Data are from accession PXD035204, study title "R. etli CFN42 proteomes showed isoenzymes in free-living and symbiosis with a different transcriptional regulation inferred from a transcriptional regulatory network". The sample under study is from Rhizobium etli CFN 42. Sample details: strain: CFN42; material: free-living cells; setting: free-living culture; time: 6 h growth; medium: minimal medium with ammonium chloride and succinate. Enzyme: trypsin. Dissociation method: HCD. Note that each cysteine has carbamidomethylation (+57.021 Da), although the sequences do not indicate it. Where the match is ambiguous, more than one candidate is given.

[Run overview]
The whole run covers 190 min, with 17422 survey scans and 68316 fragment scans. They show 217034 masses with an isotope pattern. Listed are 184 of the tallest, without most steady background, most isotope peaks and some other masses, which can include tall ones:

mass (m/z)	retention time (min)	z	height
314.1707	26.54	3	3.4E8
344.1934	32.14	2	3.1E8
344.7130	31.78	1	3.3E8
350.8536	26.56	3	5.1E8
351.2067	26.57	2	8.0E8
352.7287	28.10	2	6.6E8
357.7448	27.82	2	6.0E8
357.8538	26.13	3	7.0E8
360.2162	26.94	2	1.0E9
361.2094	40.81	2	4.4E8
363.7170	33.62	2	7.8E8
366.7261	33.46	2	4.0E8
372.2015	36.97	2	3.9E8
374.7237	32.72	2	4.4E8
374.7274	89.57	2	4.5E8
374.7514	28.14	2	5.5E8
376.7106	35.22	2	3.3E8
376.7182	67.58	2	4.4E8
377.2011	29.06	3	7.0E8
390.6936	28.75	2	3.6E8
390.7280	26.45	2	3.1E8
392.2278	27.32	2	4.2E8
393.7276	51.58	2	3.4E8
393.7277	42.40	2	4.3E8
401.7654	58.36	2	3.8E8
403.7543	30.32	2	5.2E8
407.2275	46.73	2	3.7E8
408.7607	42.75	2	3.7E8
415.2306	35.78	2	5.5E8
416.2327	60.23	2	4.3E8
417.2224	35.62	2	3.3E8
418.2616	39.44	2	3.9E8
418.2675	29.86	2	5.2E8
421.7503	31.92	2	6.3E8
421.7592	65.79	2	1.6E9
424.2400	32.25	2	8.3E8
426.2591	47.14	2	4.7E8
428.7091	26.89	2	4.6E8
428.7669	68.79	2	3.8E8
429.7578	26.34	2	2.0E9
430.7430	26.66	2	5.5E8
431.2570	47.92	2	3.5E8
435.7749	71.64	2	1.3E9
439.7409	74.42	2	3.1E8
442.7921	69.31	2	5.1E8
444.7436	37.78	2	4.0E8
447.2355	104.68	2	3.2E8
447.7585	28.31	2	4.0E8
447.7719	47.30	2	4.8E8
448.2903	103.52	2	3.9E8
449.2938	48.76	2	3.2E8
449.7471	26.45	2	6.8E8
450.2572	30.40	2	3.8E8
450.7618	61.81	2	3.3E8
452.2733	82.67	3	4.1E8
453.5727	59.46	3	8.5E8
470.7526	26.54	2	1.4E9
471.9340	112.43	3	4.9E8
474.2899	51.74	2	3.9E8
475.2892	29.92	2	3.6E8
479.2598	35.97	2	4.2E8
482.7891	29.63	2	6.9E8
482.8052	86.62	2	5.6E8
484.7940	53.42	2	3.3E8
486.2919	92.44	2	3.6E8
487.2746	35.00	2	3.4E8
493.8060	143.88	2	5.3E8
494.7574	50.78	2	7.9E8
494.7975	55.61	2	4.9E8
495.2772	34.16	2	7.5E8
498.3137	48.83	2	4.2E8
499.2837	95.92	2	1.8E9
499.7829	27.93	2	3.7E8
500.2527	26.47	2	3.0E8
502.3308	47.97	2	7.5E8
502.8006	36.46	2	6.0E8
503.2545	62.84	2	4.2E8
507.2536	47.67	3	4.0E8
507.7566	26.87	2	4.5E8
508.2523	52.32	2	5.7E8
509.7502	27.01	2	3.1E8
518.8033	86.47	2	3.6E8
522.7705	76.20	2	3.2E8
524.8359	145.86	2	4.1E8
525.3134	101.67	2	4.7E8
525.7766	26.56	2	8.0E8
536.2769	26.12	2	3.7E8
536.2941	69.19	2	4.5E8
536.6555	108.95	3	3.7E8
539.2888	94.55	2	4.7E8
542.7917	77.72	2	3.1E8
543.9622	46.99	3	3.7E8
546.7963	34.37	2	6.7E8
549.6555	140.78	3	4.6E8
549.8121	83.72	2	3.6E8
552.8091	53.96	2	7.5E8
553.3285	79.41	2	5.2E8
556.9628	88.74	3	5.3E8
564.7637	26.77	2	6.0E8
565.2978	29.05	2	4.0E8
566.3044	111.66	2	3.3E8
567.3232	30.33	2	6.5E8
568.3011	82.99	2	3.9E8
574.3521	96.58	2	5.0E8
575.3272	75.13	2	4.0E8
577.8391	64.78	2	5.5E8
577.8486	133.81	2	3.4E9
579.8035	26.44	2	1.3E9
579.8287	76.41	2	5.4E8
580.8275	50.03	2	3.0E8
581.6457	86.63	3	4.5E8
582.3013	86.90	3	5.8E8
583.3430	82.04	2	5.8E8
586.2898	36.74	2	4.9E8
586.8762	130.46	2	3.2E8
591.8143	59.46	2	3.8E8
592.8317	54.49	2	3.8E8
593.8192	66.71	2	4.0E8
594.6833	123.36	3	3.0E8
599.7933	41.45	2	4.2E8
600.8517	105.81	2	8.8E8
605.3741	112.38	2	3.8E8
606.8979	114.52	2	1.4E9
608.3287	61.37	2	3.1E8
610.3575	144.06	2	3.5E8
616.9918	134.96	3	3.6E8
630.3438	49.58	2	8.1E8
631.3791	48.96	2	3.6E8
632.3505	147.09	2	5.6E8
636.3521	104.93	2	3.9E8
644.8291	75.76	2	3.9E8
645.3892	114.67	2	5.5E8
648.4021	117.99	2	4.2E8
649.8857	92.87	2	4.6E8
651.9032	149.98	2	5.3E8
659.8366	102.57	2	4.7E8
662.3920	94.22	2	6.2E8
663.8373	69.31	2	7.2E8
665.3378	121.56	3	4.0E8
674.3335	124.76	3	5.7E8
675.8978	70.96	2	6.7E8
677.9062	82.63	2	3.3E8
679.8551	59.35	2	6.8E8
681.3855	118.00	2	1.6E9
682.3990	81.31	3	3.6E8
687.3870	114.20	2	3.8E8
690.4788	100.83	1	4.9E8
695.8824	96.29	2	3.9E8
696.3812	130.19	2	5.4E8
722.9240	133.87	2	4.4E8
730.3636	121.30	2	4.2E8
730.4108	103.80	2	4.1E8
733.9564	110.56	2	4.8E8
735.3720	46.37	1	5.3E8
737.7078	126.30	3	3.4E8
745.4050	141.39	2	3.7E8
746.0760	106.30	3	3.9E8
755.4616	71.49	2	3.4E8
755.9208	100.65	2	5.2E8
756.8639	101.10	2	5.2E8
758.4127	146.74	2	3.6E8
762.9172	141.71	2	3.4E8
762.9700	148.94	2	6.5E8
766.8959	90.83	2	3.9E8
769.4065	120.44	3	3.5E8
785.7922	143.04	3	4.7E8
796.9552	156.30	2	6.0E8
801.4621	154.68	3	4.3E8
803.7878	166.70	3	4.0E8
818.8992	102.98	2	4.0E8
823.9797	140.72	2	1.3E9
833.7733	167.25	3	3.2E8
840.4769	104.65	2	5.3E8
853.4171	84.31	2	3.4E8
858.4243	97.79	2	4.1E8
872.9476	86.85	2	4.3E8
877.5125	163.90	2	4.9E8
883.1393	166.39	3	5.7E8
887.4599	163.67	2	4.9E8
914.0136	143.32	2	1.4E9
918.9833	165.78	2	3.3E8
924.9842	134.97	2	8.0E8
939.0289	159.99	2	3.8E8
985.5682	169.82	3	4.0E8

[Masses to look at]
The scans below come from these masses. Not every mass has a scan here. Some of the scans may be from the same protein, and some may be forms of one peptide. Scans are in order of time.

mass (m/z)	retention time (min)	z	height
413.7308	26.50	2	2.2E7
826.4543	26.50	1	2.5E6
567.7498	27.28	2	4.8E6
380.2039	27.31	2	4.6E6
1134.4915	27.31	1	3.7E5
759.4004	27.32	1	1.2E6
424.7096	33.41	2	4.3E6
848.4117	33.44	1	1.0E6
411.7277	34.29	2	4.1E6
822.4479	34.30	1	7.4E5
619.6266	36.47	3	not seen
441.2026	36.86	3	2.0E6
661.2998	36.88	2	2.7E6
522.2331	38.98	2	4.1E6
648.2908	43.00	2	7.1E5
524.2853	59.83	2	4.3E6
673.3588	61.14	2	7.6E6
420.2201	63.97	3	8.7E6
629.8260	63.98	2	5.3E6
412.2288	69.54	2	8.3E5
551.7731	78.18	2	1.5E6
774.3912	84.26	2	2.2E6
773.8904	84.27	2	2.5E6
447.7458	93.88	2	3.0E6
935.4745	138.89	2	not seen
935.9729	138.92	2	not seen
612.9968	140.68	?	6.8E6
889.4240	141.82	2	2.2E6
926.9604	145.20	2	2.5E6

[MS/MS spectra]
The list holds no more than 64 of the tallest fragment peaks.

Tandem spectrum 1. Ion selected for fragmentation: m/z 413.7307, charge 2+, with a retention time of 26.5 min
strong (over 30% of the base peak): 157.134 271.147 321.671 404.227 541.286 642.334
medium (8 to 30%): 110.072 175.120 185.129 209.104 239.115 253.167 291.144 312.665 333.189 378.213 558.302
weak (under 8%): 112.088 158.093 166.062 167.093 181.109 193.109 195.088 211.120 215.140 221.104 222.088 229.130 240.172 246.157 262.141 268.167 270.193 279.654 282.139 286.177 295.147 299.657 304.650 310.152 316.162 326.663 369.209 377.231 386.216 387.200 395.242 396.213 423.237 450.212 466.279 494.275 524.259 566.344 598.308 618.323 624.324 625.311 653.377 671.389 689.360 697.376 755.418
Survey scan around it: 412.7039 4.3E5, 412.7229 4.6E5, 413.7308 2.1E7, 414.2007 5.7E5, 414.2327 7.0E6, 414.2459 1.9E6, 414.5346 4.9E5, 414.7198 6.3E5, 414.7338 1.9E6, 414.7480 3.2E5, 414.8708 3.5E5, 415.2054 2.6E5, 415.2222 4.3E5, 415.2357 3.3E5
Assigned peaks: 175.120 [y1] | 246.157 [y2] | 333.189 [y3] | 404.227 [y4] | 541.286 [y5] | 271.147 [y5++] | 642.334 [y6] | 321.671 [y6++] | 755.418 [y7] | 378.213 [y7++] | 185.129 [b2] | 286.177 [b3] | 423.237 [b4] | 494.275 [b5] | 158.093 [y1-NH3] | 229.130 [y2-NH3] | 316.162 [y3-NH3] | 386.216 [y4-H2O] | 387.200 [y4-NH3] | 524.259 [y5-NH3] | 262.141 [y5-H2O++] | 624.324 [y6-H2O] | 625.311 [y6-NH3] | 312.665 [y6-H2O++] | 369.209 [y7-H2O++] | 268.167 [b3-H2O] | 157.134 [a2] | 395.242 [a4] | 466.279 [a5] | 181.109 [int. HA-CO] | 209.104 [int. HA] | 211.120 [int. TH-CO] | 215.140 [int. LT] | 221.104 [int. TH-H2O] | 239.115 [int. TH] | 310.152 [int. THA] | 110.072 [immonium H] | 112.088 [immonium R-NH3]
Candidate sequences:
  ALTHASAR (99%)

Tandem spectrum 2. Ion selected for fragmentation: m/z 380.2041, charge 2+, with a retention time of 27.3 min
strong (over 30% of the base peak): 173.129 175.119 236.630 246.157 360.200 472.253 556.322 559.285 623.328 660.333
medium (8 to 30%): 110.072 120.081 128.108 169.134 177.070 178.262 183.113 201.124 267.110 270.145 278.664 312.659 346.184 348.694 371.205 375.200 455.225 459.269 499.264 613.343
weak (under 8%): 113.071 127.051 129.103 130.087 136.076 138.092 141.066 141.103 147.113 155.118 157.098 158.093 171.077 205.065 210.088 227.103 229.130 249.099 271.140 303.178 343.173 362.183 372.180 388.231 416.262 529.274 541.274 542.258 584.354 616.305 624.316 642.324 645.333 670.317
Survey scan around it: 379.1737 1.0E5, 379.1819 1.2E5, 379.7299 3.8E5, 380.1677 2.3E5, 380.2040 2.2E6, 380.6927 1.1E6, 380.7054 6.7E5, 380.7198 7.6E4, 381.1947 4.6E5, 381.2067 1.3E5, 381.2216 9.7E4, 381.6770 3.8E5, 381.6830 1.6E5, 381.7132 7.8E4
Assigned peaks: 175.119 [y1] | 246.157 [y2] | 375.200 [y3] | 472.253 [y4] | 236.630 [y4++] | 559.285 [y5] | 660.333 [y6] | 201.124 [b2] | 158.093 [y1-NH3] | 229.130 [y2-NH3] | 455.225 [y4-NH3] | 541.274 [y5-H2O] | 542.258 [y5-NH3] | 271.140 [y5-H2O++] | 642.324 [y6-H2O] | 183.113 [b2-H2O] | 270.145 [b3-H2O] | 173.129 [a2] | 227.103 [int. PE]
Candidate sequences:
  VTSPEAR (99%)

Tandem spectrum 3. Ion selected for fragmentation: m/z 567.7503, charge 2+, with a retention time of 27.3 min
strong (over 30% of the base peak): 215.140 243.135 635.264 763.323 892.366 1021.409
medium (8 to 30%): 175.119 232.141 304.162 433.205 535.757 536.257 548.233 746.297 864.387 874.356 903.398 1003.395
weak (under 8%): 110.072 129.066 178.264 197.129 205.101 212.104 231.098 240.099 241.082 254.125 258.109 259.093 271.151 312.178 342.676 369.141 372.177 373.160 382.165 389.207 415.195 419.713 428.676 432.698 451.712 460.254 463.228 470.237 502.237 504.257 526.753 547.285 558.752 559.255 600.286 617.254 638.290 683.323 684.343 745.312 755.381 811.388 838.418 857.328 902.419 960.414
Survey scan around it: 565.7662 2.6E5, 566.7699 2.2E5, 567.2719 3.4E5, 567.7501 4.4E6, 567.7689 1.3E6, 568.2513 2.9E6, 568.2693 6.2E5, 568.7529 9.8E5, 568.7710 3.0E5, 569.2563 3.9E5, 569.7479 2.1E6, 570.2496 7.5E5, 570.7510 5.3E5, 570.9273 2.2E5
Assigned peaks: 175.119 [y1] | 304.162 [y2] | 433.205 [y3] | 548.233 [y4] | 635.264 [y5] | 763.323 [y6] | 382.165 [y6++] | 892.366 [y7] | 1021.409 [y8] | 243.135 [b2] | 372.177 [b3] | 415.195 [y3-H2O] | 617.254 [y5-H2O] | 745.312 [y6-H2O] | 746.297 [y6-NH3] | 373.160 [y6-H2O++] | 874.356 [y7-H2O] | 1003.395 [y8-H2O] | 215.140 [a2] | 231.098 [int. EE-CO] | 240.099 [int. EQ-H2O] | 241.082 [int. EE-H2O] | 258.109 [int. EQ] | 259.093 [int. EE]
Candidate sequences:
  IEEQSDEER (99%)

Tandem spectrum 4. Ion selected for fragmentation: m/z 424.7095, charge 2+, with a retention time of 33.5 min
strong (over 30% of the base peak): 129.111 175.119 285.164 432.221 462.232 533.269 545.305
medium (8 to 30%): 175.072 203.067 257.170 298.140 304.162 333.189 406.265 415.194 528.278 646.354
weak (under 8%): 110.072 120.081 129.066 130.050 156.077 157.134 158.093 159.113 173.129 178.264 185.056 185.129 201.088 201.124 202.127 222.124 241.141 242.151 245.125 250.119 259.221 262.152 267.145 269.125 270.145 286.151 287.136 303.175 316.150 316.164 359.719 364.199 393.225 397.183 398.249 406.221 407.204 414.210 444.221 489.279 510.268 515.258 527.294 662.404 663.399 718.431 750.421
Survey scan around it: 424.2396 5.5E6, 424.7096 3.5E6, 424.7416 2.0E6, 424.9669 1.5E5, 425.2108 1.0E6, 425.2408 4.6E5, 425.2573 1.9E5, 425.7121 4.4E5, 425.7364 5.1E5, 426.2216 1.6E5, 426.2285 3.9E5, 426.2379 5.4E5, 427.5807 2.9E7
Assigned peaks: 175.119 [y1] | 262.152 [y2] | 333.189 [y3] | 462.232 [y4] | 533.269 [y5] | 646.354 [y6] | 203.067 [b2] | 316.150 [b3] | 158.093 [y1-NH3] | 245.125 [y2-NH3] | 316.164 [y3-NH3] | 444.221 [y4-H2O] | 515.258 [y5-H2O] | 185.056 [b2-H2O] | 298.140 [b3-H2O] | 175.072 [a2]
Candidate sequences:
  DSLAEASR (99%)

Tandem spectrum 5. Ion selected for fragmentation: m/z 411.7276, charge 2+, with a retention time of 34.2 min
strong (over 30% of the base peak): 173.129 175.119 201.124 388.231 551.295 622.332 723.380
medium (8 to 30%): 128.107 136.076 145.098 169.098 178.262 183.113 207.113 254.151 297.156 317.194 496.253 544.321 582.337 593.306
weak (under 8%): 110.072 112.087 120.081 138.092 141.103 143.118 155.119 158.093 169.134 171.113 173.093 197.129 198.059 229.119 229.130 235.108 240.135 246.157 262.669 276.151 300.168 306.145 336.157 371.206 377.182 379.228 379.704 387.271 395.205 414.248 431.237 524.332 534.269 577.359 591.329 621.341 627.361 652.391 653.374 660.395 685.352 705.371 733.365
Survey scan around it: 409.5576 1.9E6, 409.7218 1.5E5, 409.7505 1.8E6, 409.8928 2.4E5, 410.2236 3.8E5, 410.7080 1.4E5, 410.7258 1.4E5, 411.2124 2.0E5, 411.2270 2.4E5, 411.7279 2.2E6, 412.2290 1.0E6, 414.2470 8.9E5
Assigned peaks: 175.119 [y1] | 246.157 [y2] | 317.194 [y3] | 388.231 [y4] | 551.295 [y5] | 276.151 [y5++] | 622.332 [y6] | 723.380 [y7] | 201.124 [b2] | 158.093 [y1-NH3] | 229.130 [y2-NH3] | 300.168 [y3-NH3] | 371.206 [y4-NH3] | 534.269 [y5-NH3] | 705.371 [y7-H2O] | 183.113 [b2-H2O] | 254.151 [b3-H2O] | 173.129 [a2] | 145.098 [int. TA-CO] | 173.093 [int. TA] | 207.113 [int. AY-CO] | 235.108 [int. AY] | 306.145 [int. AYA] | 336.157 [int. TAY] | 377.182 [int. AYAA] | 112.087 [immonium R-NH3] | 136.076 [immonium Y]
Candidate sequences:
  VTAYAAAR (99%)

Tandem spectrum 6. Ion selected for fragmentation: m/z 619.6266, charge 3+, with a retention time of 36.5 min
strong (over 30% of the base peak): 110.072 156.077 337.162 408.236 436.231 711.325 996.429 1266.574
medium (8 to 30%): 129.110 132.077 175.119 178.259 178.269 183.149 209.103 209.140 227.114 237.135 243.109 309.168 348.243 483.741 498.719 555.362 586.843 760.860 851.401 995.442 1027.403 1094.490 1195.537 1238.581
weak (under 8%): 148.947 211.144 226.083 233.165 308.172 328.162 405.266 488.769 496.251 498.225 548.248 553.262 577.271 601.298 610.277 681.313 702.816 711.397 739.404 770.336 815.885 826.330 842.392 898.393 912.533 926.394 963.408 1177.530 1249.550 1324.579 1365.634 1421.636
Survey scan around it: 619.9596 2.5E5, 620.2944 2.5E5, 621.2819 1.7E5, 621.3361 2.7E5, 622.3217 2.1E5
Assigned peaks: 156.077 [y1] | 227.114 [y2] | 328.162 [y3] | 496.251 [y5] | 483.741 [y9++] | 1324.579 [y12] | 1421.636 [y13] | 711.325 [y13++] | 760.860 [y14++] | 553.262 [y15+++] | 337.162 [b4] | 436.231 [b5] | 681.313 [b13++] | 815.885 [b16++] | 851.401 [b17++] | 209.103 [y2-H2O] | 702.816 [y13-NH3++] | 842.392 [b17-H2O++] | 309.168 [a4] | 408.236 [a5] | 209.140 [int. HV-CO] | 237.135 [int. HV] | 308.172 [int. AHV] | 110.072 [immonium H]
Candidate sequences:
  GAAHVPNEDAERNPATAH (90%)

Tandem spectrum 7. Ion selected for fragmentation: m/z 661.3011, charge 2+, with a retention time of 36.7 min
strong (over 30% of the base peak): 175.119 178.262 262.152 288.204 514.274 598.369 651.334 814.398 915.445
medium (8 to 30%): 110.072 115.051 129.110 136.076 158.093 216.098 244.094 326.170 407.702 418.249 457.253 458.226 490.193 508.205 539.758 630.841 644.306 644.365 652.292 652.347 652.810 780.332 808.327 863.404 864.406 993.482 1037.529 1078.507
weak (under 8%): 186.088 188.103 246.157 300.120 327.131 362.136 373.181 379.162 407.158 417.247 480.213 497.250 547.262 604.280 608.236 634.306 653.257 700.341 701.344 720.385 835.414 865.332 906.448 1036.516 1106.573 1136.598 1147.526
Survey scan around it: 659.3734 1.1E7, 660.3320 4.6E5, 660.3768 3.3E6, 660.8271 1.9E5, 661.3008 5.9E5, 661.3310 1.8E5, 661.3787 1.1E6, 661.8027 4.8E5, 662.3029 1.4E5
Assigned peaks: 175.119 [y1] | 457.253 [y4] | 514.274 [y5] | 651.334 [y6] | 326.170 [y6++] | 814.398 [y7] | 407.702 [y7++] | 915.445 [y8] | 458.226 [y8++] | 1078.507 [y9] | 539.758 [y9++] | 604.280 [y10++] | 115.051 [b2] | 244.094 [b3] | 407.158 [b4] | 508.205 [b5] | 808.327 [b7] | 158.093 [y1-NH3] | 497.250 [y5-NH3] | 634.306 [y6-NH3] | 490.193 [b5-H2O] | 653.257 [b6-H2O] | 216.098 [a3] | 379.162 [a4] | 480.213 [a5] | 780.332 [a7] | 652.292 [parent-H2O++] | 186.088 [int. GQ] | 110.072 [immonium H] | 136.076 [immonium Y]
Candidate sequences:
  GGEYTYHGPGQR (99%)

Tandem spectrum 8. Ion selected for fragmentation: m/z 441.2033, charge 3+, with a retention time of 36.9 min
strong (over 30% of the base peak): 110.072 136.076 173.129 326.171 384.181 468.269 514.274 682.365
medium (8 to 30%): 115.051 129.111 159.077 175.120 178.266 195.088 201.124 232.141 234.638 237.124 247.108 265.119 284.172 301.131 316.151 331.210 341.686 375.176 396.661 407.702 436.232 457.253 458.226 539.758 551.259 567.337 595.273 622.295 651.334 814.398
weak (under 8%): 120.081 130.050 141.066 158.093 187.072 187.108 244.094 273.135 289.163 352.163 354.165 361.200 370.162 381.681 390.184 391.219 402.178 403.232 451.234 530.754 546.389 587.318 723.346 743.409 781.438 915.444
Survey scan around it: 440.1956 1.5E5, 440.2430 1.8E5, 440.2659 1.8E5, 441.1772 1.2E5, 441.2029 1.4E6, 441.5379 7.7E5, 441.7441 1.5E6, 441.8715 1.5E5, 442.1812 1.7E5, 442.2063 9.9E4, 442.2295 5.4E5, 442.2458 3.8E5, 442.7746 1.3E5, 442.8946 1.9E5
Same neutral mass as scan 7, in a different charge state and at about the same time. Recurring here: scan 7's y5, y6, y6++, y7, y7++, y8, y8++ and y9++.
Assigned peaks: 175.120 [y1] | 457.253 [y4] | 514.274 [y5] | 651.334 [y6] | 326.171 [y6++] | 814.398 [y7] | 407.702 [y7++] | 915.444 [y8] | 458.226 [y8++] | 539.758 [y9++] | 115.051 [b2] | 244.094 [b3] | 158.093 [y1-NH3] | 530.754 [y9-H2O++] | 595.273 [y10-H2O++] | 402.178 [int. TYH] | 110.072 [immonium H] | 136.076 [immonium Y]
Candidate sequences:
  GGEYTYHGPGQR (99%)
Further peaks fit a co-eluting peptide: TVDVHVGR, 2+, precursor 441.74. Ions: 201.124 [b2] | 232.141 [y2] | 316.151 [b3] | 331.210 [y3] | 468.269 [y4] | 567.337 [y5] | 682.365 [y6] | 781.438 [y7]

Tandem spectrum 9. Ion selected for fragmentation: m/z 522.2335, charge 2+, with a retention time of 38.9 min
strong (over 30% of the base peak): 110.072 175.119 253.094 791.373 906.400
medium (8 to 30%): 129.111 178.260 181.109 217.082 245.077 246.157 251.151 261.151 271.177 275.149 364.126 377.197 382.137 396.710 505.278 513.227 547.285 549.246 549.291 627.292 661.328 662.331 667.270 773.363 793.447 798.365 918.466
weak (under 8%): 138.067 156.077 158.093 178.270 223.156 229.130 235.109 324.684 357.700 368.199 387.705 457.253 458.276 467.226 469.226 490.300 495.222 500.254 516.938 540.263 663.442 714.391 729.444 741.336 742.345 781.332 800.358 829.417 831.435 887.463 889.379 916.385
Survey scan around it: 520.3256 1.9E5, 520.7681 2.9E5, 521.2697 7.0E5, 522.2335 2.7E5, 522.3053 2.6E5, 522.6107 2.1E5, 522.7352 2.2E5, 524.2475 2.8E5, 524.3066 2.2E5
Assigned peaks: 175.119 [y1] | 246.157 [y2] | 377.197 [y3] | 549.246 [y5] | 662.331 [y6] | 791.373 [y7] | 906.400 [y8] | 253.094 [b2] | 382.137 [b3] | 495.222 [b4] | 667.270 [b6] | 158.093 [y1-NH3] | 229.130 [y2-NH3] | 773.363 [y7-H2O] | 889.379 [y8-NH3] | 364.126 [b3-H2O] | 467.226 [a4] | 513.227 [parent-H2O++] | 217.082 [int. DE-CO] | 245.077 [int. DE] | 110.072 [immonium H]
Candidate sequences:
  HDEIGDMAR (99%)

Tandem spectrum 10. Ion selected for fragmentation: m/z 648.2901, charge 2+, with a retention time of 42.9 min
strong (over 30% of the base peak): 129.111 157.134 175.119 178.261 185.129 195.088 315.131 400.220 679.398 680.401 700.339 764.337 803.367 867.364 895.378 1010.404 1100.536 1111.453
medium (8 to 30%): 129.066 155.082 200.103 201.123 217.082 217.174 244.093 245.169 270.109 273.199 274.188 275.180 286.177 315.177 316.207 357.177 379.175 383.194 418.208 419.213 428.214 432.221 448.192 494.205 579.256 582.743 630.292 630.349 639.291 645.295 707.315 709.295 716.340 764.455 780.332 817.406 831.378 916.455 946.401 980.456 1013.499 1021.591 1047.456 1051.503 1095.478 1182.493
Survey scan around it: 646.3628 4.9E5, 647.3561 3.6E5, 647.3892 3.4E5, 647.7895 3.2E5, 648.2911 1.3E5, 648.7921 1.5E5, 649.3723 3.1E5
Assigned peaks: none
Candidate sequences: unknown

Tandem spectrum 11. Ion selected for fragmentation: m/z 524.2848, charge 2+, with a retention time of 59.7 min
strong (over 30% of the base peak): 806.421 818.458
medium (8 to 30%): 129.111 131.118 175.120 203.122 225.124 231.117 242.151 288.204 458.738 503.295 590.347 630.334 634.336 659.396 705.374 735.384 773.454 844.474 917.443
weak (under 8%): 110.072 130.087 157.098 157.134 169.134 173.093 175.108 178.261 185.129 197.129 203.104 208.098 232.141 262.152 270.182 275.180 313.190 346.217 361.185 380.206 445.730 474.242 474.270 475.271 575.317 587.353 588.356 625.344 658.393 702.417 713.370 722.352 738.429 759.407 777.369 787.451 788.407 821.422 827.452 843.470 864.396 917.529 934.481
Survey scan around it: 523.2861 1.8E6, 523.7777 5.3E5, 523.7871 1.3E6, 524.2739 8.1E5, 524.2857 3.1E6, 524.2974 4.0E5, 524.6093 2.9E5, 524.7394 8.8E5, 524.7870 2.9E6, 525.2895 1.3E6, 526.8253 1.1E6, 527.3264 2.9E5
Assigned peaks: 175.120 [y1] | 288.204 [y2] | 503.295 [y4] | 634.336 [y5] | 735.384 [y6] | 806.421 [y7] | 934.481 [y8] | 242.151 [b2] | 313.190 [b3] | 788.407 [y7-H2O] | 458.738 [y8-H2O++] | 225.124 [b2-NH3] | 173.093 [int. AT]
Candidate sequences:
  LQATMSQIR (99%)

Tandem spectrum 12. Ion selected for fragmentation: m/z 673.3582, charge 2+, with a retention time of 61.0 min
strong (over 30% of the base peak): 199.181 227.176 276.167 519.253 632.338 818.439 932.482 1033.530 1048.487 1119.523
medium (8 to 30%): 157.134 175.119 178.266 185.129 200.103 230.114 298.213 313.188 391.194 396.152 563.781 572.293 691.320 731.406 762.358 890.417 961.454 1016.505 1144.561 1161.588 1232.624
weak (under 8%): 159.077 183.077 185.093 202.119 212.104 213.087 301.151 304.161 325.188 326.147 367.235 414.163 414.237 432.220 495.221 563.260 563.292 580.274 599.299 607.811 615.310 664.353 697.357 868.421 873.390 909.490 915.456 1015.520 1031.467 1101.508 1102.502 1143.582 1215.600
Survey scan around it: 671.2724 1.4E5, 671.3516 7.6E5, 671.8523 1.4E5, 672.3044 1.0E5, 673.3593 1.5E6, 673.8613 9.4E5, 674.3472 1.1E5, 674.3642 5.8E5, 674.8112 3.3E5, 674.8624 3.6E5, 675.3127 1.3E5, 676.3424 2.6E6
Assigned peaks: 175.119 [y1] | 276.167 [y2] | 391.194 [y3] | 519.253 [y4] | 632.338 [y5] | 731.406 [y6] | 818.439 [y7] | 932.482 [y8] | 1033.530 [y9] | 1161.588 [y10] | 1232.624 [y11] | 185.129 [b2] | 313.188 [b3] | 414.237 [b4] | 615.310 [b6] | 915.456 [y8-NH3] | 1015.520 [y9-H2O] | 1016.505 [y9-NH3] | 1143.582 [y10-H2O] | 1144.561 [y10-NH3] | 572.293 [y10-H2O++] | 1215.600 [y11-NH3] | 607.811 [y11-H2O++] | 697.357 [b7-NH3] | 157.134 [a2] | 664.353 [parent-H2O++] | 200.103 [int. AQ] | 202.119 [int. QT-CO] | 212.104 [int. QT-H2O] | 230.114 [int. QT] | 301.151 [int. AQT]
Candidate sequences:
  IAQTNSVLQDTR (99%)
Further peaks fit a co-eluting peptide: IIASAQAQMQER, 2+, precursor 673.35. Ions: 227.176 [b2] | 298.213 [b3] | 304.161 [y2] | 432.220 [y3] | 563.260 [y4] | 691.320 [y5] | 762.358 [y6] | 890.417 [y7] | 961.454 [y8] | 1048.487 [y9] | 1119.523 [y10]

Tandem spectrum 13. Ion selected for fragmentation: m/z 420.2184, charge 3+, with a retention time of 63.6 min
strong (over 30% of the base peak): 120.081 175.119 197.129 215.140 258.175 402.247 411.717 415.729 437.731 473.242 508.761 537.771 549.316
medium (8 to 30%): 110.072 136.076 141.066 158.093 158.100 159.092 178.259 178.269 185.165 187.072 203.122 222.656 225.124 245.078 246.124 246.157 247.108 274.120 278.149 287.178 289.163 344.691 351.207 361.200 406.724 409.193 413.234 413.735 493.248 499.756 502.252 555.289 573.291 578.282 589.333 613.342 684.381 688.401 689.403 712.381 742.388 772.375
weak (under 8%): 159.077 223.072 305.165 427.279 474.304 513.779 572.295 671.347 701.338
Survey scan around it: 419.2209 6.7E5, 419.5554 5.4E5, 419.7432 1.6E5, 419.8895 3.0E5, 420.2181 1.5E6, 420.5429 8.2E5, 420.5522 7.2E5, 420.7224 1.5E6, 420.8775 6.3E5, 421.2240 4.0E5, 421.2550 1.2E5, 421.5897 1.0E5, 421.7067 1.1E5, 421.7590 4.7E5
Assigned peaks: 175.119 [y1] | 222.656 [y3++] | 258.175 [y4++] | 351.207 [y6++] | 415.729 [y7++] | 473.242 [y8++] | 508.761 [y9++] | 158.093 [y1-NH3] | 427.279 [y3-NH3] | 613.342 [y5-NH3] | 684.381 [y6-NH3] | 406.724 [y7-H2O++] | 499.756 [y9-H2O++] | 225.124 [b2-H2O] | 215.140 [a2]
Candidate sequences:
  ELADEADALRR (99%)

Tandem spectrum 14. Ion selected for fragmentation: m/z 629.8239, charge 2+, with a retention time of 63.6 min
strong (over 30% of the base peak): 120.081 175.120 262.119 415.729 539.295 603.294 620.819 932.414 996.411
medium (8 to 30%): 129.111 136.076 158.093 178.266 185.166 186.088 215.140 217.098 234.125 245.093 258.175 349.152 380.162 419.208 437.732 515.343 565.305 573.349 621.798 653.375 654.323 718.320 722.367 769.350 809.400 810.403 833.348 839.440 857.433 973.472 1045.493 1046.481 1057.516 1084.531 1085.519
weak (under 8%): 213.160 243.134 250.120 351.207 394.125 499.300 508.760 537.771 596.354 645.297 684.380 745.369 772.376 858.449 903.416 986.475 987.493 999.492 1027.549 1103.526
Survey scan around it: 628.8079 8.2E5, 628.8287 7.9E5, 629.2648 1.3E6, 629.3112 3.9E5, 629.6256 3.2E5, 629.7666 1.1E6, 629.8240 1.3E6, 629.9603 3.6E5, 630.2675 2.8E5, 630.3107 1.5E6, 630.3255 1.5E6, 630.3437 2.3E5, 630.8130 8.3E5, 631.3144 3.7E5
Same neutral mass as scan 13, in a different charge state and at about the same time. The peaks in common include scan 13's y1, y6++, y7++ and y9++.
Assigned peaks: 175.120 [y1] | 515.343 [y4] | 351.207 [y6++] | 415.729 [y7++] | 508.760 [y9++] | 565.305 [y10++] | 243.134 [b2] | 1084.531 [b10] | 158.093 [y1-NH3] | 684.380 [y6-NH3] | 999.492 [y9-NH3] | 215.140 [a2] | 620.819 [parent-H2O++]
Candidate sequences:
  ELADEADALRR (99%)
Further peaks fit a co-eluting peptide: FNYDDPSPM(+15.99)R, 2+, precursor 629.26. Ions: 262.119 [b2] | 419.208 [y3] | 603.294 [y5] | 718.320 [y6] | 833.348 [y7] | 996.411 [y8]

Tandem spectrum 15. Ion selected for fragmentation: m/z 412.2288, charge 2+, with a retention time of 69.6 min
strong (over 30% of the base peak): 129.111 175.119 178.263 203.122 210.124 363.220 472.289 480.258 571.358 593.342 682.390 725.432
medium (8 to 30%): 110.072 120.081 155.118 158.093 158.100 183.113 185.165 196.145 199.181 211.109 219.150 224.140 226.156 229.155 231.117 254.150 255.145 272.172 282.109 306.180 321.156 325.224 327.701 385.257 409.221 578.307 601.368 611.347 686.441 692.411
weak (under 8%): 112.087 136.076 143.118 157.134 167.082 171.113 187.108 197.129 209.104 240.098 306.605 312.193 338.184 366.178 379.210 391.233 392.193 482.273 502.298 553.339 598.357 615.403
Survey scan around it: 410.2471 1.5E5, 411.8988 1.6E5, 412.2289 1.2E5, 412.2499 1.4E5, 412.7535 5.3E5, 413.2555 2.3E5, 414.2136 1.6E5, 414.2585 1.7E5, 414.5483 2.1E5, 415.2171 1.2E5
Assigned peaks: 175.119 [y1] | 338.184 [y2] | 409.221 [y3] | 480.258 [y4] | 593.342 [y5] | 692.411 [y6] | 231.117 [b2] | 158.093 [y1-NH3] | 321.156 [y2-NH3] | 392.193 [y3-NH3] | 203.122 [a2] | 112.087 [immonium R-NH3] | 136.076 [immonium Y]
Candidate sequences:
  MVLAAYR (99%)

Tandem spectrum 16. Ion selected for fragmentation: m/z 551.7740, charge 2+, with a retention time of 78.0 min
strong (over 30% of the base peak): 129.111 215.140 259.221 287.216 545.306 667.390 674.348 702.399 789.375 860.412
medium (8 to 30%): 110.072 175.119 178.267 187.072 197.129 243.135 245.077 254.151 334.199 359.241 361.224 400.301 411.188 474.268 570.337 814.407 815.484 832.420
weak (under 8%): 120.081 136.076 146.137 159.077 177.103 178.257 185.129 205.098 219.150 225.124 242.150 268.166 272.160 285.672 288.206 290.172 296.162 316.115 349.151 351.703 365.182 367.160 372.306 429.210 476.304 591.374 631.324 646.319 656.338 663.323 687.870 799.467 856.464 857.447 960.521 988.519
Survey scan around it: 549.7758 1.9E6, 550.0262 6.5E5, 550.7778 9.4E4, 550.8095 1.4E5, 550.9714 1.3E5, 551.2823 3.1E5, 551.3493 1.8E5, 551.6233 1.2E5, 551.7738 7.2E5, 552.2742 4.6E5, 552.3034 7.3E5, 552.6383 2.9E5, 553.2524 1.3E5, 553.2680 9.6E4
Against scan 14, the neutral mass is about 156.10 Da lighter. The peaks in common include that scan's b2 and y1. Shifted by that mass: that scan's y4 to 359.241 (y3 here).
Assigned peaks: 175.119 [y1] | 288.206 [y2] | 359.241 [y3] | 474.268 [y4] | 545.306 [y5] | 674.348 [y6] | 789.375 [y7] | 860.412 [y8] | 243.135 [b2] | 656.338 [y6-H2O] | 225.124 [b2-H2O] | 296.162 [b3-H2O] | 411.188 [b4-H2O] | 215.140 [a2] | 316.115 [int. ADE]
Candidate sequences:
  ELADEADALR (99%)

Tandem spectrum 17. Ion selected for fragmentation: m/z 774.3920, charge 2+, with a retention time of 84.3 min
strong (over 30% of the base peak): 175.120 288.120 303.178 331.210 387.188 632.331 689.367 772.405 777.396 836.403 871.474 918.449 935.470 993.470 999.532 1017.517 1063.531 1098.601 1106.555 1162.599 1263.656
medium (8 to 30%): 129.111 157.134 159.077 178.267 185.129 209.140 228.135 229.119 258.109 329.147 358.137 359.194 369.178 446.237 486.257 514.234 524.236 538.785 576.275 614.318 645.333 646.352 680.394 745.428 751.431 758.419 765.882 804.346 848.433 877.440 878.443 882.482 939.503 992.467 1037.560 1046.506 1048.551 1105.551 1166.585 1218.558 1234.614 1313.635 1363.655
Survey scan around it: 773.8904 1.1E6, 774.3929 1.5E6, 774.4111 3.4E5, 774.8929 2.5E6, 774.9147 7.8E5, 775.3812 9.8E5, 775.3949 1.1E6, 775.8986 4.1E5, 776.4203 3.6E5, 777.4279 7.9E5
Assigned peaks: 175.120 [y1] | 303.178 [y2] | 576.275 [y5] | 877.440 [y8] | 992.467 [y9] | 1105.551 [y10] | 185.129 [b2] | 157.134 [a2] | 878.443 [y8 isotope] | 993.470 [y9 isotope] | 1106.555 [y10 isotope]
Candidate sequences:
  IAEGALDTSISGEQR via the M+1 peak (90%)

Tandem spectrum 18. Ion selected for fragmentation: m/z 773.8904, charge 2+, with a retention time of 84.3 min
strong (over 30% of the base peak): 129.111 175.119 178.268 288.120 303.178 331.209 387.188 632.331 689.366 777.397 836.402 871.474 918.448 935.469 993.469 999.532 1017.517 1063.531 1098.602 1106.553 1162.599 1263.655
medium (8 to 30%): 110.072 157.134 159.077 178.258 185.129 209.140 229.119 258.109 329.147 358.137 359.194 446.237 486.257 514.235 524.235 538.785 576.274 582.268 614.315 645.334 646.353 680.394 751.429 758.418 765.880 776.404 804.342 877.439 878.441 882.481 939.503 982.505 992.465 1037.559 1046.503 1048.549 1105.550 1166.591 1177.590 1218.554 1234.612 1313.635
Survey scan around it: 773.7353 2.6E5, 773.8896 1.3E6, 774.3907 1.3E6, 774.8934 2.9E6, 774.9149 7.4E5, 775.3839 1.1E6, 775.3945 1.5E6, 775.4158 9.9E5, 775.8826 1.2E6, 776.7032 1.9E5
Assigned peaks: 175.119 [y1] | 303.178 [y2] | 576.274 [y5] | 877.439 [y8] | 992.465 [y9] | 1105.550 [y10] | 185.129 [b2] | 157.134 [a2]
Candidate sequences:
  IAEGALDTSISGEQR (99%)

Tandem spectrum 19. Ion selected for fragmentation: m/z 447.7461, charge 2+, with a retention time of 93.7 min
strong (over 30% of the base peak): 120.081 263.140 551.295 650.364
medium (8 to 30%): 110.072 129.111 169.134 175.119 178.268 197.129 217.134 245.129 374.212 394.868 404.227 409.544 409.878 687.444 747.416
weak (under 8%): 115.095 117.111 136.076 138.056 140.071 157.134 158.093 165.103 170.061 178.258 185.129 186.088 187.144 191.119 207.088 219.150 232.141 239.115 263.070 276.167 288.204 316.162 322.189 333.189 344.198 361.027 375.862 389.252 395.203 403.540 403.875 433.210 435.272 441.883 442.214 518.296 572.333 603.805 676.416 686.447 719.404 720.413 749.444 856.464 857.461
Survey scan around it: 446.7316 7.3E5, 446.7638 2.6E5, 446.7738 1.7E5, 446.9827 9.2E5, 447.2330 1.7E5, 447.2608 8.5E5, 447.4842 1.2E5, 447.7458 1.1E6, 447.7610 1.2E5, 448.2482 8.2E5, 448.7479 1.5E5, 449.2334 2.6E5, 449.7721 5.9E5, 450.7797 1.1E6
Assigned peaks: 175.119 [y1] | 232.141 [y2] | 333.189 [y3] | 404.227 [y4] | 551.295 [y5] | 650.364 [y6] | 747.416 [y7] | 374.212 [y7++] | 245.129 [b2] | 344.198 [b3] | 158.093 [y1-NH3] | 316.162 [y3-NH3] | 217.134 [a2] | 169.134 [int. PV-CO] | 197.129 [int. PV] | 120.081 [immonium F]
Candidate sequences:
  FPVFATGR (99%)

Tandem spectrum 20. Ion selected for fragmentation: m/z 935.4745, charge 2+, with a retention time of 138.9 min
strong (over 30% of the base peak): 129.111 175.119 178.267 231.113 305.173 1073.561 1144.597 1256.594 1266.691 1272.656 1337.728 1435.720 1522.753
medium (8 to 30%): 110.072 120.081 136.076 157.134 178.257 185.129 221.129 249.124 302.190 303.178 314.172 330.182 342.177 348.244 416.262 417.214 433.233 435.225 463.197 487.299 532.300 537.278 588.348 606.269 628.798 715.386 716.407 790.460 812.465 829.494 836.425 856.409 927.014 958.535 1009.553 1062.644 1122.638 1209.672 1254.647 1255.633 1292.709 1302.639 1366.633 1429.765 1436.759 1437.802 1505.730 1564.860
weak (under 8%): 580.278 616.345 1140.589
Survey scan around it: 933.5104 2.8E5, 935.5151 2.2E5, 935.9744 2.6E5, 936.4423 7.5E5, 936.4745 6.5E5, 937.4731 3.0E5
Assigned peaks: 175.119 [y1] | 303.178 [y2] | 416.262 [y3] | 487.299 [y4] | 588.348 [y5] | 716.407 [y6] | 829.494 [y7] | 958.535 [y8] | 1073.561 [y9] | 1144.597 [y10] | 1272.656 [y11] | 1435.720 [y12] | 1522.753 [y13] | 249.124 [b2] | 435.225 [b4] | 812.465 [y7-NH3] | 1254.647 [y11-H2O] | 1255.633 [y11-NH3] | 1505.730 [y13-NH3] | 231.113 [b2-H2O] | 330.182 [b3-H2O] | 417.214 [b4-H2O] | 580.278 [b5-H2O] | 221.129 [a2] | 157.134 [int. AL-CO] | 185.129 [int. AL] | 120.081 [immonium F] | 136.076 [immonium Y]
Candidate sequences:
  FTVSYQADELQTALQR (99%)

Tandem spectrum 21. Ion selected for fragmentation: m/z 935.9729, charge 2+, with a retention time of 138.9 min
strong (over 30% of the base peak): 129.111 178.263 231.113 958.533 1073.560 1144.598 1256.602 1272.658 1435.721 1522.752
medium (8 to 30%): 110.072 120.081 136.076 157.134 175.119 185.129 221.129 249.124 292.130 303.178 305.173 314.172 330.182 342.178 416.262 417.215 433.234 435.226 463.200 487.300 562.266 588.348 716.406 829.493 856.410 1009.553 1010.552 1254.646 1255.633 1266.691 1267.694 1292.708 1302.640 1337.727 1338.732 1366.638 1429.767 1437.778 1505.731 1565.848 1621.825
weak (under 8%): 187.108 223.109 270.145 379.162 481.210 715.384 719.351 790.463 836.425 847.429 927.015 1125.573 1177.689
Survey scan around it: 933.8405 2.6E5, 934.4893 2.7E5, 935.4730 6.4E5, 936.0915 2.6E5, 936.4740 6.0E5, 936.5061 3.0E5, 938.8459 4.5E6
Assigned peaks: 175.119 [y1] | 303.178 [y2] | 416.262 [y3] | 487.300 [y4] | 588.348 [y5] | 716.406 [y6] | 829.493 [y7] | 958.533 [y8] | 1073.560 [y9] | 1144.598 [y10] | 1272.658 [y11] | 1435.721 [y12] | 1522.752 [y13] | 1621.825 [y14] | 249.124 [b2] | 435.226 [b4] | 1254.646 [y11-H2O] | 1255.633 [y11-NH3] | 1505.731 [y13-NH3] | 231.113 [b2-H2O] | 330.182 [b3-H2O] | 417.215 [b4-H2O] | 221.129 [a2] | 157.134 [int. AL-CO] | 185.129 [int. AL] | 187.108 [int. VS] | 292.130 [int. YQ] | 379.162 [int. SYQ] | 120.081 [immonium F] | 136.076 [immonium Y]
Candidate sequences:
  FTVSYQADELQTALQR via the M+1 peak (99%)

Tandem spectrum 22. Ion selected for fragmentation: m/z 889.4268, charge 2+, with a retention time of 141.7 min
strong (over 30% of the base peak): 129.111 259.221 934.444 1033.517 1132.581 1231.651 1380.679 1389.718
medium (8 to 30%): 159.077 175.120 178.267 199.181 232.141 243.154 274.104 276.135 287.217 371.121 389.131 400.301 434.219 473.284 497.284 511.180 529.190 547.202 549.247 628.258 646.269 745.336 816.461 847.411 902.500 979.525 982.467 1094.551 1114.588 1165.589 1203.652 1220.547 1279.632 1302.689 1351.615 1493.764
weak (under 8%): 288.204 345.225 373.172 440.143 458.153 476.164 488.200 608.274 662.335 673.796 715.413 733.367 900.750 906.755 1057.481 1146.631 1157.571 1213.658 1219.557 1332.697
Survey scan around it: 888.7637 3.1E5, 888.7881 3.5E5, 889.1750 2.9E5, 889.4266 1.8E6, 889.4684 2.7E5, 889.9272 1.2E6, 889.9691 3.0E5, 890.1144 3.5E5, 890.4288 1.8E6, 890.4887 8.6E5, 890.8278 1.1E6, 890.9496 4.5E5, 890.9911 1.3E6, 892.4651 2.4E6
Assigned peaks: 175.120 [y1] | 232.141 [y2] | 434.219 [y4] | 549.247 [y5] | 662.335 [y6] | 733.367 [y7] | 847.411 [y8] | 934.444 [y9] | 1033.517 [y10] | 1132.581 [y11] | 1231.651 [y12] | 1302.689 [y13] | 1389.718 [y14] | 159.077 [b2] | 274.104 [b3] | 389.131 [b4] | 476.164 [b5] | 547.202 [b6] | 646.269 [b7] | 745.336 [b8] | 371.121 [b4-H2O] | 458.153 [b5-H2O] | 529.190 [b6-H2O] | 628.258 [b7-H2O] | 373.172 [int. DSAV]
Candidate sequences:
  SADDSAVVVSNAIDAMGR (99%)

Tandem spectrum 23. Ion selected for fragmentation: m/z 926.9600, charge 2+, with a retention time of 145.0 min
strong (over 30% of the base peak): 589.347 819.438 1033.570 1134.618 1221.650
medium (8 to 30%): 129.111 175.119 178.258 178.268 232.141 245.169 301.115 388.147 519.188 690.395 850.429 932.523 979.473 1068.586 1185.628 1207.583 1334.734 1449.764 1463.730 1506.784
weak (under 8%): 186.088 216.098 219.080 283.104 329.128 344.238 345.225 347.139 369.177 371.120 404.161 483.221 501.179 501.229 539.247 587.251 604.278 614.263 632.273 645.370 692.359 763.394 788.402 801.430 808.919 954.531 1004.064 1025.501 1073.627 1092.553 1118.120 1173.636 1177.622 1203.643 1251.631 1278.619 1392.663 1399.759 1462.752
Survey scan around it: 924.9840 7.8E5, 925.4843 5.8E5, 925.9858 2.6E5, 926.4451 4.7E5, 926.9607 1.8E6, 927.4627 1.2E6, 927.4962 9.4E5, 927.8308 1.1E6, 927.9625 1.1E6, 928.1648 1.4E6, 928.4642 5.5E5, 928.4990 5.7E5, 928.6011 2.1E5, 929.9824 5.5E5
Assigned peaks: 175.119 [y1] | 232.141 [y2] | 345.225 [y3] | 589.347 [y5] | 690.395 [y6] | 819.438 [y7] | 932.523 [y8] | 1033.570 [y9] | 1134.618 [y10] | 1221.650 [y11] | 1334.734 [y12] | 1449.764 [y13] | 1506.784 [y14] | 219.080 [b2] | 347.139 [b3] | 404.161 [b4] | 519.188 [b5] | 632.273 [b6] | 801.430 [y7-H2O] | 1203.643 [y11-H2O] | 808.919 [y15-H2O++] | 329.128 [b3-H2O] | 501.179 [b5-H2O] | 614.263 [b6-H2O] | 604.278 [a6] | 186.088 [int. QG] | 216.098 [int. SQ] | 301.115 [int. QGD] | 388.147 [int. SQGD]
Candidate sequences:
  MSQGDISTTIETPFIGR (99%)

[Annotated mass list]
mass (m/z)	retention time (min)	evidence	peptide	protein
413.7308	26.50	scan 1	ALTHASAR	rnc
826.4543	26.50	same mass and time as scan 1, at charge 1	ALTHASAR	rnc
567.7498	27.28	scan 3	IEEQSDEER	mcpZch1
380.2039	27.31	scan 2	VTSPEAR	mcpZch1
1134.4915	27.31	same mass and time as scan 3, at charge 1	IEEQSDEER	mcpZch1
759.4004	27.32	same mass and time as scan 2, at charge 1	VTSPEAR	mcpZch1
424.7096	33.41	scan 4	DSLAEASR	mcpZch1
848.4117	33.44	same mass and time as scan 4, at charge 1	DSLAEASR	mcpZch1
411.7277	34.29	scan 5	VTAYAAAR	mcpZch1
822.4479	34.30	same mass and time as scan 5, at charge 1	VTAYAAAR	mcpZch1
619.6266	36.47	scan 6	GAAHVPNEDAERNPATAH	htpX
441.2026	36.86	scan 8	GGEYTYHGPGQR	lipB
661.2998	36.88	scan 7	GGEYTYHGPGQR	lipB
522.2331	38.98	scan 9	HDEIGDMAR	mcpZch1
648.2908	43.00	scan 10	unlabelled	-
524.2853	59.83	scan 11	LQATMSQIR	mcpZch1
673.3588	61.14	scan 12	IAQTNSVLQDTR	mcpZch1
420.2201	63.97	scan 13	ELADEADALRR	mcpZch1
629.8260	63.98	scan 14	ELADEADALRR	mcpZch1
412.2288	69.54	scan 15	MVLAAYR	htpX
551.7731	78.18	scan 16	ELADEADALR	mcpZch1
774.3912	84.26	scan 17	IAEGALDTSISGEQR via the M+1 peak	mcpZch1
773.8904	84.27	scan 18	IAEGALDTSISGEQR	mcpZch1
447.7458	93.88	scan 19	FPVFATGR	lipB
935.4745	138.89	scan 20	FTVSYQADELQTALQR	mcpZch1
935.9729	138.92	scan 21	FTVSYQADELQTALQR via the M+1 peak	mcpZch1
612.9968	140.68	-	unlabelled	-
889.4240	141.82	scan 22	SADDSAVVVSNAIDAMGR	mcpZch1
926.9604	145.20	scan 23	MSQGDISTTIETPFIGR	mcpZch1

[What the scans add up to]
- Scans 2, 3, 4, 5, 9, 11, 12, 13, 14, 16, 17, 18, 20, 21, 22 and 23: 13 peptides of Methyl-accepting chemotaxis protein (mcpZch1, Q2KCB2). These scans cover residues 71-77, 106-113, 151-166, 297-308, 389-396, 464-487, 502-510, 545-561, 576-584, 649-666 and 813-823 of its 843 residues.
- Scans 6 and 15: 2 peptides of Protease HtpX homolog (htpX, Q2K2T3). These scans cover residues 51-57 and 229-246 of its 318 residues.
- Scans 7, 8 and 19: 2 peptides of Octanoyltransferase (lipB, Q2K833). These scans cover residues 80-99 of its 239 residues.